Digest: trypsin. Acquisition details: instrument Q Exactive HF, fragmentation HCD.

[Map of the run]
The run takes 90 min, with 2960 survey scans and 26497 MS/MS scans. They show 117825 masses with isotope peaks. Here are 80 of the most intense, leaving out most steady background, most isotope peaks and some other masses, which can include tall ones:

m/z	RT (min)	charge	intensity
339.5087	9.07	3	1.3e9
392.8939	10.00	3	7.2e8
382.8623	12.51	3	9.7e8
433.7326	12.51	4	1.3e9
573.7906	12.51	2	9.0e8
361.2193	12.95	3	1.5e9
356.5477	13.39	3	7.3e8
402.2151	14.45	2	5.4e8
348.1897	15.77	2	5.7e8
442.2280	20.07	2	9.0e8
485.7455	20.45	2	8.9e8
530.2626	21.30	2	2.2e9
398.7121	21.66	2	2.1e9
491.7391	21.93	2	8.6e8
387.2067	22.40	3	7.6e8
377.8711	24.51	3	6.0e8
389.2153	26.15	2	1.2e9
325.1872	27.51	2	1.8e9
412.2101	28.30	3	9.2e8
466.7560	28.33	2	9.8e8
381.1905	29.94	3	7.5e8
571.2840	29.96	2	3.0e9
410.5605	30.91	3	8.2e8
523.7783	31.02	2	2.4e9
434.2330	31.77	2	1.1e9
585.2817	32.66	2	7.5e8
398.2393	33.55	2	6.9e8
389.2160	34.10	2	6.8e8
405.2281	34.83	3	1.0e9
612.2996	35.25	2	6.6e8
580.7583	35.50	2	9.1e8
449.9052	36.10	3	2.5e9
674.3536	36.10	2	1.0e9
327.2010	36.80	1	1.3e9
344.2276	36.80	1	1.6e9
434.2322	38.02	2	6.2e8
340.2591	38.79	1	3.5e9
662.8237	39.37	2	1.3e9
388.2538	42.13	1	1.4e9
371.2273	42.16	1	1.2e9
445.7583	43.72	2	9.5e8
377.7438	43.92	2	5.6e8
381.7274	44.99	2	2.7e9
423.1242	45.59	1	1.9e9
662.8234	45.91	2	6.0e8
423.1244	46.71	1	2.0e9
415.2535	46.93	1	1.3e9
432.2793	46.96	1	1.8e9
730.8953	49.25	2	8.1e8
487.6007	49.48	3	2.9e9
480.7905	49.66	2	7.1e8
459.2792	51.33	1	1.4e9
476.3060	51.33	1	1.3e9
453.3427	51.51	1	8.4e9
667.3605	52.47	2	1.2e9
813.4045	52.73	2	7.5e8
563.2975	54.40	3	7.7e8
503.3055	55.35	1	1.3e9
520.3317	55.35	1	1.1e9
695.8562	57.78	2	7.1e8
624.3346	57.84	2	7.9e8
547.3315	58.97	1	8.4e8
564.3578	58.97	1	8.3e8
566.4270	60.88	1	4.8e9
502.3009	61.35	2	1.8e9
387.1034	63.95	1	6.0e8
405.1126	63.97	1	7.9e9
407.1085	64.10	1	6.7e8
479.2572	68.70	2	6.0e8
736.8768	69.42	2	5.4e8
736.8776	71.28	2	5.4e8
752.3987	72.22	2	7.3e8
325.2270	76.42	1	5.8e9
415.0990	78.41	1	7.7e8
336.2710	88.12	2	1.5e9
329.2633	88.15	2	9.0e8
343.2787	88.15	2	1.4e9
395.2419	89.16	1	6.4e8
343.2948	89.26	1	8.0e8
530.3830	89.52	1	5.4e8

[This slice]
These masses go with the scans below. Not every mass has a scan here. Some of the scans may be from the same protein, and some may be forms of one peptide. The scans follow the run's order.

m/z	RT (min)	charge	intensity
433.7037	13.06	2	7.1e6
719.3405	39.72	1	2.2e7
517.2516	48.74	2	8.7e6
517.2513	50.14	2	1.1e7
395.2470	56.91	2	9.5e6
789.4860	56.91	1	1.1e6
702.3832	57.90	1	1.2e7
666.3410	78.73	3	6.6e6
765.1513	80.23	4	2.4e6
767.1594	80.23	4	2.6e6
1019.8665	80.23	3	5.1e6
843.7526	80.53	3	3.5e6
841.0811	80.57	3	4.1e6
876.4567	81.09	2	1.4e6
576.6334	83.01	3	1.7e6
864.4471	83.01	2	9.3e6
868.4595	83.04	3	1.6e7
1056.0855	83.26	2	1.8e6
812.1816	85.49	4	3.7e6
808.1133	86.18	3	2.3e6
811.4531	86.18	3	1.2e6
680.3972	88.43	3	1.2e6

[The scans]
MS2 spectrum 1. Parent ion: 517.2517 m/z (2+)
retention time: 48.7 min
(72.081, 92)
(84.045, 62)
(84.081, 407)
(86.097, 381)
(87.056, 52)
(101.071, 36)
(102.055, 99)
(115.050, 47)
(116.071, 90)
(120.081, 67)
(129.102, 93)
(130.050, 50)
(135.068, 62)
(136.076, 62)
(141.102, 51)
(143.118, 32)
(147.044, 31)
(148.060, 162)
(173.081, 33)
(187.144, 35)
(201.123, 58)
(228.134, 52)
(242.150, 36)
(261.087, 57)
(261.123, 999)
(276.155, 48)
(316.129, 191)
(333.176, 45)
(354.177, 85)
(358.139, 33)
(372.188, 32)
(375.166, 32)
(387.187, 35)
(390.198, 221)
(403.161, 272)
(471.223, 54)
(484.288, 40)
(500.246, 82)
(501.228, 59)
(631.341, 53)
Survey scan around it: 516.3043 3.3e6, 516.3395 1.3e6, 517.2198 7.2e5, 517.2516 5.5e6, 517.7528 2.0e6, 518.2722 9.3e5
Peak annotations: no ion series assigned
Candidate sequences: no confident match

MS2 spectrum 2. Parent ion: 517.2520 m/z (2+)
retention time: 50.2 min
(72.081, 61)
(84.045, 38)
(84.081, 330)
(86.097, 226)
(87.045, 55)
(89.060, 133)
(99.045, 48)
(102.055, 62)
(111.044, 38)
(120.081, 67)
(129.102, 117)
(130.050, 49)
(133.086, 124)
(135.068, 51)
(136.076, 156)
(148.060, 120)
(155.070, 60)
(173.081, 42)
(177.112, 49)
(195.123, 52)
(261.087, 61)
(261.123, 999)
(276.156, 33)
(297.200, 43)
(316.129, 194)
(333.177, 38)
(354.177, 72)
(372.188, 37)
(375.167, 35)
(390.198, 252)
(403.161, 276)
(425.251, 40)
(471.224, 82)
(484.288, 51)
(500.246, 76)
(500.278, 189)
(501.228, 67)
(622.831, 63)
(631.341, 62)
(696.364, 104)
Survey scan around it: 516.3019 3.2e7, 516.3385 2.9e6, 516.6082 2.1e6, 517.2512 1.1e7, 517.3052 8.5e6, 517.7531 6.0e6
Peak annotations:
mz,ion
86.097,immonium L/I
120.081,immonium F
403.161,b4-NH3
501.228,y5
Candidate sequences:
1. TGFNLGSDGR[Label:13C(6)15N(4)]	50%

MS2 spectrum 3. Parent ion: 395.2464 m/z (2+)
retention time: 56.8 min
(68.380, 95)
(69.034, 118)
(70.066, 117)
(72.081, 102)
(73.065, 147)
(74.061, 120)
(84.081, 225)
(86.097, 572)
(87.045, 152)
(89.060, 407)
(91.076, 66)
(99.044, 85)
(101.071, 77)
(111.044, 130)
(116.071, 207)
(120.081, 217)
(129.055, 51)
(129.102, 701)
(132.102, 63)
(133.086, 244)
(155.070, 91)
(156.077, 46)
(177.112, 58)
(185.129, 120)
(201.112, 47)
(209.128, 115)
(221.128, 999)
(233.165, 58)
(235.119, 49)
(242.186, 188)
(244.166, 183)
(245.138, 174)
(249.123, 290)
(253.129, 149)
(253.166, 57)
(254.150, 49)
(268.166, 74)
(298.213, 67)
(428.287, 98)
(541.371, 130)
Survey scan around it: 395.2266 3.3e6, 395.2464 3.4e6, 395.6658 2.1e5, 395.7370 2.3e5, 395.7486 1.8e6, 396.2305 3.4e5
Peak annotations:
mz,ion
70.066,immonium P
74.061,a1
84.081,immonium K-NH3
86.097,immonium L/I
116.071,y1
120.081,immonium F
185.129,int. IA
221.128,a2
242.186,int. IK
244.166,y2
249.123,b2
298.213,int. IAI
428.287,y4
541.371,y5
Candidate sequences:
1. TFIAIKP	95%

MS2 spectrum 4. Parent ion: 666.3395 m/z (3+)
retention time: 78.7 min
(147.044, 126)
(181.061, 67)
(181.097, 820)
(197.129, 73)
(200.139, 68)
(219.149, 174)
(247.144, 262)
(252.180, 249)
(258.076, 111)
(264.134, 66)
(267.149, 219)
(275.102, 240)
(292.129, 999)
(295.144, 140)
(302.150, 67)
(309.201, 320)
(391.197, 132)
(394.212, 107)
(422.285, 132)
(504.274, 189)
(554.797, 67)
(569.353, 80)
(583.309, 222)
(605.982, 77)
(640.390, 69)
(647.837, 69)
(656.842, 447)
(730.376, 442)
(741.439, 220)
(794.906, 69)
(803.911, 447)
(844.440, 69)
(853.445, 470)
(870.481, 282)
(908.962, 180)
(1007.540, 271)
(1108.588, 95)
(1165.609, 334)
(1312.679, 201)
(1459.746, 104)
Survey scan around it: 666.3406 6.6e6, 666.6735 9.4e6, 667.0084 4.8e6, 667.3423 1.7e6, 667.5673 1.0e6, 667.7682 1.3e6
Peak annotations:
mz,ion
219.149,int. VF-CO
247.144,int. VF
252.180,y2
264.134,a2
267.149,int. FF-CO
275.102,b2-NH3
292.129,b2
295.144,int. FF
309.201,y3
391.197,b3
394.212,int. VFF
422.285,y4
504.274,y9²⁺
554.797,y10²⁺
569.353,y5
583.309,y11²⁺
640.390,y6
647.837,y12-H2O²⁺
656.842,y12²⁺
730.376,y13²⁺
741.439,y7
794.906,y14-H2O²⁺
803.911,y14²⁺
844.440,y15-H2O²⁺
853.445,y15²⁺
870.481,y8
908.962,y16-NH3²⁺
1007.540,y9
1108.588,y10
1165.609,y11
1312.679,y12
1459.746,y13
Candidate sequences:
1. YQVFFFGTHETAFLGPK[Label:13C(6)15N(2)]	99%

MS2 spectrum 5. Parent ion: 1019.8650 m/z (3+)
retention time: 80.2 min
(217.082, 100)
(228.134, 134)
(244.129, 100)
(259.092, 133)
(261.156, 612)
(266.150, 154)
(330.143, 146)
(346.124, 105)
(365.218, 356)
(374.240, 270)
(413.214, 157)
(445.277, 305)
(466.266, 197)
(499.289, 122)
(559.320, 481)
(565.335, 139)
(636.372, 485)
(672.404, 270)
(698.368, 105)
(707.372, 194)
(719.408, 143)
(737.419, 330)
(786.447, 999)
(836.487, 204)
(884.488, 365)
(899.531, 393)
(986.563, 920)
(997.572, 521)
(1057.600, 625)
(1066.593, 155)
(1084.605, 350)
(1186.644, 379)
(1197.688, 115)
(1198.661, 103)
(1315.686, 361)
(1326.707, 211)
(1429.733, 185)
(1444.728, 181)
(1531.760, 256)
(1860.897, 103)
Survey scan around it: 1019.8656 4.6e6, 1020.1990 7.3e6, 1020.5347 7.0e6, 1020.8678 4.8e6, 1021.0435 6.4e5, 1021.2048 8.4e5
Peak annotations:
mz,ion
217.082,int. SE
228.134,int. IN
244.129,y2-NH3
259.092,int. EE
261.156,y2
266.150,int. PPA
330.143,int. SGGQ
346.124,int. SEE
365.218,int. VPPA
374.240,y3
413.214,int. NLNA
445.277,y4
466.266,b5
559.320,y5
565.335,b6
672.404,y6
786.447,y7
836.487,b9
899.531,y8
986.563,y9
1057.600,y10
1066.593,b11-H2O
1084.605,b11
1186.644,y11
1197.688,b12
1315.686,y12
1444.728,y13
1531.760,y14
1860.897,y18
Candidate sequences:
1. TVPPAVTGITFLSGGQSEEEASINLNAINK	99%

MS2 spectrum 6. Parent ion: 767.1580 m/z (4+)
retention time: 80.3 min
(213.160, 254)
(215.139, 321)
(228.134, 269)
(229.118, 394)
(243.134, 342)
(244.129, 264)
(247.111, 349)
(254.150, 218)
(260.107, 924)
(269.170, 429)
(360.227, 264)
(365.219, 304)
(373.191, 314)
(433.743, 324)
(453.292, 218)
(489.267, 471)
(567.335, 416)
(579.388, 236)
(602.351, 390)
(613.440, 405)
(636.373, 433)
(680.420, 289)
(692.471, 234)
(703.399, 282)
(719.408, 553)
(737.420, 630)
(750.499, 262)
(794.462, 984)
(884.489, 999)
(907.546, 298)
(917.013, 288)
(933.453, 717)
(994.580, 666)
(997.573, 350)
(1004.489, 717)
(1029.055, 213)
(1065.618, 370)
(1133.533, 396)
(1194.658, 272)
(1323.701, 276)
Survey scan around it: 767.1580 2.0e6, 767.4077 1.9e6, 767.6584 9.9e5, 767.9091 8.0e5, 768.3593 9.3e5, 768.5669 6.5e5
Relative to scan 5, this peptide measures about 8.03 Da heavier. Shifted by that mass: that scan's y6 to 680.420, y7 to 794.462, y8 to 907.546, y9 to 994.580, y10 to 1065.618.
Peak annotations:
mz,ion
269.170,y2
365.219,int. VPPA
453.292,y4
567.335,y5
680.420,y6
794.462,y7
907.546,y8
994.580,y9
1065.618,y10
1194.658,y11
1323.701,y12
Candidate sequences:
1. TVPPAVTGITFLSGGQSEEEASINLNAINK[Label:13C(6)15N(2)]	90%

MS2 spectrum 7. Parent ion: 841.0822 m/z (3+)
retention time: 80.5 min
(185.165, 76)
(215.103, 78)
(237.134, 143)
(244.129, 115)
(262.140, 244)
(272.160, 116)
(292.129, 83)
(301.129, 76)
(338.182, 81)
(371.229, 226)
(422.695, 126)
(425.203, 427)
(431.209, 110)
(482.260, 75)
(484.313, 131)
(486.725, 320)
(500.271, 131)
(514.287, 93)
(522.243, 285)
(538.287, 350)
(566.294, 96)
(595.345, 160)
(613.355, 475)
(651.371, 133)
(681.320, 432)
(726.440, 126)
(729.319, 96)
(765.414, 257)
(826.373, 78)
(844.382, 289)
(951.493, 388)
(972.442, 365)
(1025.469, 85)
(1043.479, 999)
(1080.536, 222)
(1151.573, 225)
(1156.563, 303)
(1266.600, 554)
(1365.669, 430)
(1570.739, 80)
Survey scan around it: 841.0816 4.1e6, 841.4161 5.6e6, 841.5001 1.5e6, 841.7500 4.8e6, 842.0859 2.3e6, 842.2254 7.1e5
Peak annotations:
mz,ion
215.103,int. VD
237.134,b2
244.129,y2-H2O
262.140,y2
292.129,int. YQ
301.129,int. WN
338.182,b3
422.695,b7²⁺
425.203,y3
486.725,b8²⁺
522.243,b9²⁺
538.287,y4
566.294,b5
651.371,y5
681.320,b6
765.414,y6
826.373,b7-H2O
844.382,b7
951.493,y7
972.442,b8
1025.469,b9-H2O
1043.479,b9
1080.536,y8
1151.573,y9
1156.563,b10
1266.600,y10
1365.669,y11
1570.739,b14
Candidate sequences:
1. VHTVEDYQAIVDAEWNILYDK	99%

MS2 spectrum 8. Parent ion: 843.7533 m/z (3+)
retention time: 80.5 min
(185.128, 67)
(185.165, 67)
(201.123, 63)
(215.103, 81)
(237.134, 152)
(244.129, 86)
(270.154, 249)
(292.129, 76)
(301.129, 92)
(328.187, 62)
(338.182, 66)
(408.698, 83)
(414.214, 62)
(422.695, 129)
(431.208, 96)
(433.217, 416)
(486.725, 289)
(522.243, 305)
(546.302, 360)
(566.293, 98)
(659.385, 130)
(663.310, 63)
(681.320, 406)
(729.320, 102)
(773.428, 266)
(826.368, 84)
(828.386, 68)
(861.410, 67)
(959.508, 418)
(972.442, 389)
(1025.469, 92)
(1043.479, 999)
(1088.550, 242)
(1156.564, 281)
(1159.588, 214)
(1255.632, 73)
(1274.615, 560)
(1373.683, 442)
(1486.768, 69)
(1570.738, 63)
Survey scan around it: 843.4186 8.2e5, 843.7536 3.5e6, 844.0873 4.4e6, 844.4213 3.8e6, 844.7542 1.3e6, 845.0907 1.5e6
Against scan 7, this peptide measures about 8.01 Da heavier. Recurring here: scan 7's b6, b7²⁺, b8, b8²⁺, b9, b9²⁺, b10 and b14. Moved by the same mass: that scan's y2 to 270.154, y3 to 433.217, y4 to 546.302, y5 to 659.385, y6 to 773.428.
Peak annotations:
mz,ion
185.128,int. AI
201.123,int. TV
215.103,int. VD
237.134,b2
270.154,y2
292.129,int. YQ
301.129,int. WN
328.187,int. IVD
338.182,b3
414.214,int. WNI
422.695,b7²⁺
433.217,y3
486.725,b8²⁺
522.243,b9²⁺
546.302,y4
566.293,b5
659.385,y5
663.310,b6-H2O
681.320,b6
773.428,y6
826.368,b7-H2O
959.508,y7
972.442,b8
1025.469,b9-H2O
1043.479,b9
1088.550,y8
1156.564,b10
1159.588,y9
1255.632,b11
1274.615,y10
1373.683,y11
1486.768,y12
1570.738,b14
Candidate sequences:
1. VHTVEDYQAIVDAEWNILYDK[Label:13C(6)15N(2)]	99%

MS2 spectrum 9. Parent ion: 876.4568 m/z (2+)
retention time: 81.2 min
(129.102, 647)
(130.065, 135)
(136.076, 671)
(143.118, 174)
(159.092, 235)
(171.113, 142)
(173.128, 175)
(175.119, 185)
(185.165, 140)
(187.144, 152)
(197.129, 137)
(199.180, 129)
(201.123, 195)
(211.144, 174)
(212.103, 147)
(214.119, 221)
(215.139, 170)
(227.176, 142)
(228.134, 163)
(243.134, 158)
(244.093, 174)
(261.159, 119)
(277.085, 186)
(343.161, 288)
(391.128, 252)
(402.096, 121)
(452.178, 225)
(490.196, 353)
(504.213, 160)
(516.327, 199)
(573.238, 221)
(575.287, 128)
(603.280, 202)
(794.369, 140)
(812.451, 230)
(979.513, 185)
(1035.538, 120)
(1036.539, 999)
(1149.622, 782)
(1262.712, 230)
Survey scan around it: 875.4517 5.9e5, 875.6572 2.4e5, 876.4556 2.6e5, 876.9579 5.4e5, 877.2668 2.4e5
Peak annotations:
mz,ion
214.119,b2
228.134,int. IGG
343.161,b3
391.128,int. NEM[Oxidation]
490.196,b4
504.213,int. NEM[Oxidation]I
516.327,y4
575.287,a5
603.280,b5
979.513,y9
1036.539,y10
1149.622,y11
1262.712,y12
Candidate sequences:
1. VNEM[Oxidation]IIGGGMAFTFLK[Label:13C(6)15N(2)]	90%

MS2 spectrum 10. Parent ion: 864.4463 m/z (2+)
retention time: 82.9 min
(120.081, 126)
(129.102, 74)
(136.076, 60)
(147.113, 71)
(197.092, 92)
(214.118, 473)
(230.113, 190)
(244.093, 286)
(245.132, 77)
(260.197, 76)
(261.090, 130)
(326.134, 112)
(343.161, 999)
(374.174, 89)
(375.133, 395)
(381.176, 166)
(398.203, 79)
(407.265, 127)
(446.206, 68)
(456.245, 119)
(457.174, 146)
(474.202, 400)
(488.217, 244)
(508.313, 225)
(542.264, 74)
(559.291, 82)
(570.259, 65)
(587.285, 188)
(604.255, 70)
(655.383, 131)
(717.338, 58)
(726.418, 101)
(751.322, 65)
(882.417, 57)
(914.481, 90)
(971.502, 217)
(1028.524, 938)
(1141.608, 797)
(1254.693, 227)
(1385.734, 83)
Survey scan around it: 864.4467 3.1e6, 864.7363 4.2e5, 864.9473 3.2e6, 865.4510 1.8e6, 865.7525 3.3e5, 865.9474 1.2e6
Peak annotations:
mz,ion
120.081,immonium F
129.102,y1-H2O
147.113,y1
197.092,b2-NH3
214.118,b2
244.093,int. NE
245.132,int. MI
260.197,y2
261.090,int. EM
326.134,b3-NH3
343.161,b3
374.174,int. EMI
375.133,int. NEM
407.265,y3
446.206,a4
457.174,b4-NH3
474.202,b4
488.217,int. NEMI
508.313,y4
559.291,a5
570.259,b5-NH3
587.285,b5
655.383,y5
726.418,y6
914.481,y8
971.502,y9
1028.524,y10
1141.608,y11
1254.693,y12
1385.734,y13
Candidate sequences:
1. VNEMIIGGGMAFTFLK	99%

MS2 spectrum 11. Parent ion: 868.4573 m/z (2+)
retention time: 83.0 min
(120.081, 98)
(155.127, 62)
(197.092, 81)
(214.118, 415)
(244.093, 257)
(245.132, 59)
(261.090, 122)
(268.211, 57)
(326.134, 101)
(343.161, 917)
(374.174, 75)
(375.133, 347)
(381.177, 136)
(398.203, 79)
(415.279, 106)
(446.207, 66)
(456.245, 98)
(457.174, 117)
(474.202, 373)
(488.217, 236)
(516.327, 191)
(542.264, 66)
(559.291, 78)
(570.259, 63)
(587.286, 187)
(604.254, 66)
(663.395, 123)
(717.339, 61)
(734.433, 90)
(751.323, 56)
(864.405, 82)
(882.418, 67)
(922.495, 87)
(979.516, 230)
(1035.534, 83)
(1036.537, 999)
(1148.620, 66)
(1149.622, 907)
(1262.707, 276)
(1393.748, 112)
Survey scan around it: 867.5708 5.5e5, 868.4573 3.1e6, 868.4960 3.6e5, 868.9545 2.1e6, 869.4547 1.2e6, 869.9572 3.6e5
Relative to scan 10, this peptide measures about 8.02 Da heavier. Shared peaks include scan 10's b2, b3, b4 and b5. Moved by the same mass: scan 10's y2 to 268.211, y3 to 415.279, y4 to 516.327, y5 to 663.395, y6 to 734.433.
Peak annotations:
mz,ion
120.081,immonium F
155.127,y1
197.092,b2-NH3
214.118,b2
244.093,int. NE
245.132,int. MI
261.090,int. EM
268.211,y2
326.134,b3-NH3
343.161,b3
374.174,int. EMI
375.133,int. NEM
415.279,y3
446.207,a4
457.174,b4-NH3
474.202,b4
488.217,int. NEMI
516.327,y4
559.291,a5
570.259,b5-NH3
587.286,b5
663.395,y5
734.433,y6
922.495,y8
979.516,y9
1036.537,y10
1149.622,y11
1262.707,y12
1393.748,y13
Candidate sequences:
1. VNEMIIGGGMAFTFLK[Label:13C(6)15N(2)]	99%

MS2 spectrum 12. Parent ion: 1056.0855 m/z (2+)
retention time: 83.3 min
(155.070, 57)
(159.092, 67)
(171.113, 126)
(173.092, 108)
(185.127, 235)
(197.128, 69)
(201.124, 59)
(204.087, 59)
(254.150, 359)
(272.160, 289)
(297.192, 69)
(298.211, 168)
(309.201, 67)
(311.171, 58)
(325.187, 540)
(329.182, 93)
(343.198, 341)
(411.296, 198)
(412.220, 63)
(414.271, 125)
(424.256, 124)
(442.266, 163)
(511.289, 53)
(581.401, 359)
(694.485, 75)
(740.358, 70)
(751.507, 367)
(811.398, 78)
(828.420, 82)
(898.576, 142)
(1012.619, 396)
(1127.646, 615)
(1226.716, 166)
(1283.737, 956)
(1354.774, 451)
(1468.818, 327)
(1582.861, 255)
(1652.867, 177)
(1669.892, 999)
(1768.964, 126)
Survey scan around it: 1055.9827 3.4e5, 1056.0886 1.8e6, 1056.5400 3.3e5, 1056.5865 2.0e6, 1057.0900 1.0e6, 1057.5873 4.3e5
Peak annotations:
mz,ion
171.113,b2
173.092,int. TA
185.127,y1
254.150,b3-H2O
272.160,b3
298.211,y2
325.187,b4-H2O
343.198,b4
411.296,y3
414.271,a5
424.256,b5-H2O
442.266,b5
511.289,b6-H2O
581.401,y5
694.485,y6
740.358,b8-NH3
751.507,y7
811.398,b9-NH3
828.420,b9
898.576,y8
1012.619,y9
1127.646,y10
1226.716,y11
1283.737,y12
1354.774,y13
1468.818,y14
1582.861,y15
1652.867,y16-NH3
1669.892,y16
1768.964,y17
Candidate sequences:
1. GLTAVSNNAGVDNFGLGLLLR[Label:13C(6)15N(4)]	90%

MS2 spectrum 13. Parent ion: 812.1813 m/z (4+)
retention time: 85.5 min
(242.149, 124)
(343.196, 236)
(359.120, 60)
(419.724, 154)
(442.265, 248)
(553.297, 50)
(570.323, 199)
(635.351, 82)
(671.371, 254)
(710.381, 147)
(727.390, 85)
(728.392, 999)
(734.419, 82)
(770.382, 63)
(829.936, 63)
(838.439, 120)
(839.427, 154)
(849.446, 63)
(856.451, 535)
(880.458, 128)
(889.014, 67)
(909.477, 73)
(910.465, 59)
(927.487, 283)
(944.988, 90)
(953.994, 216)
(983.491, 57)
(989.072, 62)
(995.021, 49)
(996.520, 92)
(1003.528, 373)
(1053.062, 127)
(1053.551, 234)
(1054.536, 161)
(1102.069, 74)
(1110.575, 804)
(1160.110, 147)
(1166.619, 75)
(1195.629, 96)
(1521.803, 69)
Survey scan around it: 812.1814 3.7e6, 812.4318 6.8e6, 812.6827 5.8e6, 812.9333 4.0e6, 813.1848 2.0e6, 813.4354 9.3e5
Peak annotations:
mz,ion
242.149,y2
343.196,y3
419.724,y8-H2O²⁺
442.265,y4
553.297,y5-NH3
570.323,y5
635.351,b6
671.371,y6
710.381,y7-H2O
728.392,y7
734.419,b7
829.936,b16²⁺
838.439,y8-H2O
839.427,y8-NH3
849.446,b8
856.451,y8
880.458,b17²⁺
909.477,y9-H2O
910.465,y9-NH3
927.487,y9
944.988,b18-H2O²⁺
953.994,b18²⁺
995.021,b19-NH3²⁺
996.520,y19-NH3²⁺
1003.528,b19²⁺
1053.062,b20²⁺
1102.069,b21-NH3²⁺
1110.575,b21²⁺
1160.110,b22²⁺
1166.619,b11
1195.629,b23²⁺
1521.803,b15
Candidate sequences:
1. IDLGVHVDGFIANVAHTFVVDVAQGTQVTGR[Label:13C(6)15N(4)]	99%

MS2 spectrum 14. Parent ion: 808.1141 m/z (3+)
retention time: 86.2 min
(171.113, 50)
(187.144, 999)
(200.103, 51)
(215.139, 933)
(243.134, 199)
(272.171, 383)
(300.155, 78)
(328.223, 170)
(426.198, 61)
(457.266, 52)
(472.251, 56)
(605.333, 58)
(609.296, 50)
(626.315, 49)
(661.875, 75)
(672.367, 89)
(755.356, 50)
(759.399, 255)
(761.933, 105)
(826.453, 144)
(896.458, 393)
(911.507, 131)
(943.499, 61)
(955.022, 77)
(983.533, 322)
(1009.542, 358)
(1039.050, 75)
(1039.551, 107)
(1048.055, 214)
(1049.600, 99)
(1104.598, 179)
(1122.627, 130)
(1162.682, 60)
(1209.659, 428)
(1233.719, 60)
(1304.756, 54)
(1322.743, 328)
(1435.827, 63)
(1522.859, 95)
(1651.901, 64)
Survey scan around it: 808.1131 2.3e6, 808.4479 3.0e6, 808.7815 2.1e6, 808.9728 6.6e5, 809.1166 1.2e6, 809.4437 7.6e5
Peak annotations:
mz,ion
171.113,int. GL
187.144,a2
215.139,b2
243.134,int. LE
272.171,y2
300.155,int. LEG
328.223,b3
457.266,b4
472.251,y4
605.333,y11²⁺
661.875,y12²⁺
672.367,y6
759.399,y7
761.933,y14²⁺
826.453,y15²⁺
896.458,y8
911.507,y17²⁺
955.022,y18²⁺
983.533,y19²⁺
1009.542,y9
1039.050,y20-H2O²⁺
1039.551,y20-H2O²⁺ iso1
1048.055,y20²⁺
1104.598,y21²⁺
1122.627,y10
1209.659,y11
1322.743,y12
1435.827,y13
1522.859,y14
1651.901,y15
Candidate sequences:
1. TLLEGSGLESIISIIHSSLAEPR	99%

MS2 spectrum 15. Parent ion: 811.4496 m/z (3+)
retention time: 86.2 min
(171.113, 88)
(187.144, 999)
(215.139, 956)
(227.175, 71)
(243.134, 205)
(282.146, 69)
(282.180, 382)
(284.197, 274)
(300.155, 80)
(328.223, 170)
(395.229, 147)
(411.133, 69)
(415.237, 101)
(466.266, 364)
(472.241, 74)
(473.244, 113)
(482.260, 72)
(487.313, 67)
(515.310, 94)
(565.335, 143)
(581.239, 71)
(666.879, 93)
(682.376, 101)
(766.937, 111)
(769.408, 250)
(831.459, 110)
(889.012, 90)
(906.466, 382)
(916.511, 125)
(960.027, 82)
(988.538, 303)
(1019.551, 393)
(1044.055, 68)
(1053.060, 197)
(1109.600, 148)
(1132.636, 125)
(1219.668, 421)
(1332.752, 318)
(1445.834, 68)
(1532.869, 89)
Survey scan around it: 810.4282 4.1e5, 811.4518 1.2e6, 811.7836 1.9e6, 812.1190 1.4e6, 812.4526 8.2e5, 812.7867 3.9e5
Against scan 14, the neutral mass is about 10.01 Da heavier. Recurring here: that scan's b2 and b3. Moved by the same mass: that scan's y2 to 282.180, y4 to 482.260, y6 to 682.376, y7 to 769.408, y8 to 906.466.
Peak annotations:
mz,ion
171.113,int. GL
187.144,a2
215.139,b2
227.175,int. LL
243.134,int. LE
282.146,int. LEG-H2O
282.180,y2
300.155,int. LEG
328.223,b3
482.260,y4
666.879,y12²⁺
682.376,y6
766.937,y14²⁺
769.408,y7
831.459,y15²⁺
906.466,y8
916.511,y17²⁺
960.027,y18²⁺
988.538,y19²⁺
1019.551,y9
1044.055,y20-H2O²⁺
1053.060,y20²⁺
1109.600,y21²⁺
1132.636,y10
1219.668,y11
1332.752,y12
1445.834,y13
1532.869,y14
Candidate sequences:
1. TLLEGSGLESIISIIHSSLAEPR[Label:13C(6)15N(4)]	99%

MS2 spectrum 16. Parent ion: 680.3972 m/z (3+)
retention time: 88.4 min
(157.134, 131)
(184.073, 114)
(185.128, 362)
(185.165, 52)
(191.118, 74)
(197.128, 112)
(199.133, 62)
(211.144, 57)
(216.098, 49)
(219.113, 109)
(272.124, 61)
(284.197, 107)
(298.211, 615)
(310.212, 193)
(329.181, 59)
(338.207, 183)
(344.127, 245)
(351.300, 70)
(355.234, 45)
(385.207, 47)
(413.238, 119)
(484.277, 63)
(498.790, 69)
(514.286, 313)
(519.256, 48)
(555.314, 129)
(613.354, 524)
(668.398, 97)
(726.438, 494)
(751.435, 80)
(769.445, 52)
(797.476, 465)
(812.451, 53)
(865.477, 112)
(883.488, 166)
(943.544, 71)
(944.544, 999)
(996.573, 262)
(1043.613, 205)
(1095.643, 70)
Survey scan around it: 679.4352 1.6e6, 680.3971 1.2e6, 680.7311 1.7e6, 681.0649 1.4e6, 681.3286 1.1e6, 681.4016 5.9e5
Peak annotations:
mz,ion
157.134,a2
185.128,b2
191.118,int. FA-CO
216.098,int. TN
219.113,int. FA
272.124,int. AEA
284.197,b3
298.211,y2
329.181,int. LTN
355.234,b4
385.207,int. AEAL
413.238,y3
484.277,b5
514.286,y4
555.314,b6
613.354,y5
668.398,b7
726.438,y6
751.435,b8-H2O
769.445,b8
797.476,y7
865.477,b9-H2O
883.488,b9
944.544,y8
996.573,b10
1043.613,y9
1095.643,b11
Candidate sequences:
1. LAVAEALTNLVFALVTDLR[Label:13C(6)15N(4)]	99%

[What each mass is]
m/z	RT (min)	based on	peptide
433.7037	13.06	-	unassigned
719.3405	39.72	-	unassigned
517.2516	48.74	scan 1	unassigned
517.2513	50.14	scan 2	TGFNLGSDGR[Label:13C(6)15N(4)] (only a guess)
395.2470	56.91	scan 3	TFIAIKP
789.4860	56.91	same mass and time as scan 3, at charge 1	TFIAIKP
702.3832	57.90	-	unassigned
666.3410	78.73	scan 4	YQVFFFGTHETAFLGPK[Label:13C(6)15N(2)]
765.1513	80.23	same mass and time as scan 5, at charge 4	TVPPAVTGITFLSGGQSEEEASINLNAINK
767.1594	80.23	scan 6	TVPPAVTGITFLSGGQSEEEASINLNAINK[Label:13C(6)15N(2)]
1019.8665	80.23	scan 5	TVPPAVTGITFLSGGQSEEEASINLNAINK
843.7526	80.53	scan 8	VHTVEDYQAIVDAEWNILYDK[Label:13C(6)15N(2)]
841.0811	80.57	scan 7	VHTVEDYQAIVDAEWNILYDK
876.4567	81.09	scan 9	VNEM[Oxidation]IIGGGMAFTFLK[Label:13C(6)15N(2)]
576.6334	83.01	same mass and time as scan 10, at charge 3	VNEMIIGGGMAFTFLK
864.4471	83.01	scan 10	VNEMIIGGGMAFTFLK
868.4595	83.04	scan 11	VNEMIIGGGMAFTFLK[Label:13C(6)15N(2)]
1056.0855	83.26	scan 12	GLTAVSNNAGVDNFGLGLLLR[Label:13C(6)15N(4)]
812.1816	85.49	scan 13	IDLGVHVDGFIANVAHTFVVDVAQGTQVTGR[Label:13C(6)15N(4)]
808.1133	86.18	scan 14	TLLEGSGLESIISIIHSSLAEPR
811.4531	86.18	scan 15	TLLEGSGLESIISIIHSSLAEPR[Label:13C(6)15N(4)]
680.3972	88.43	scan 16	LAVAEALTNLVFALVTDLR[Label:13C(6)15N(4)]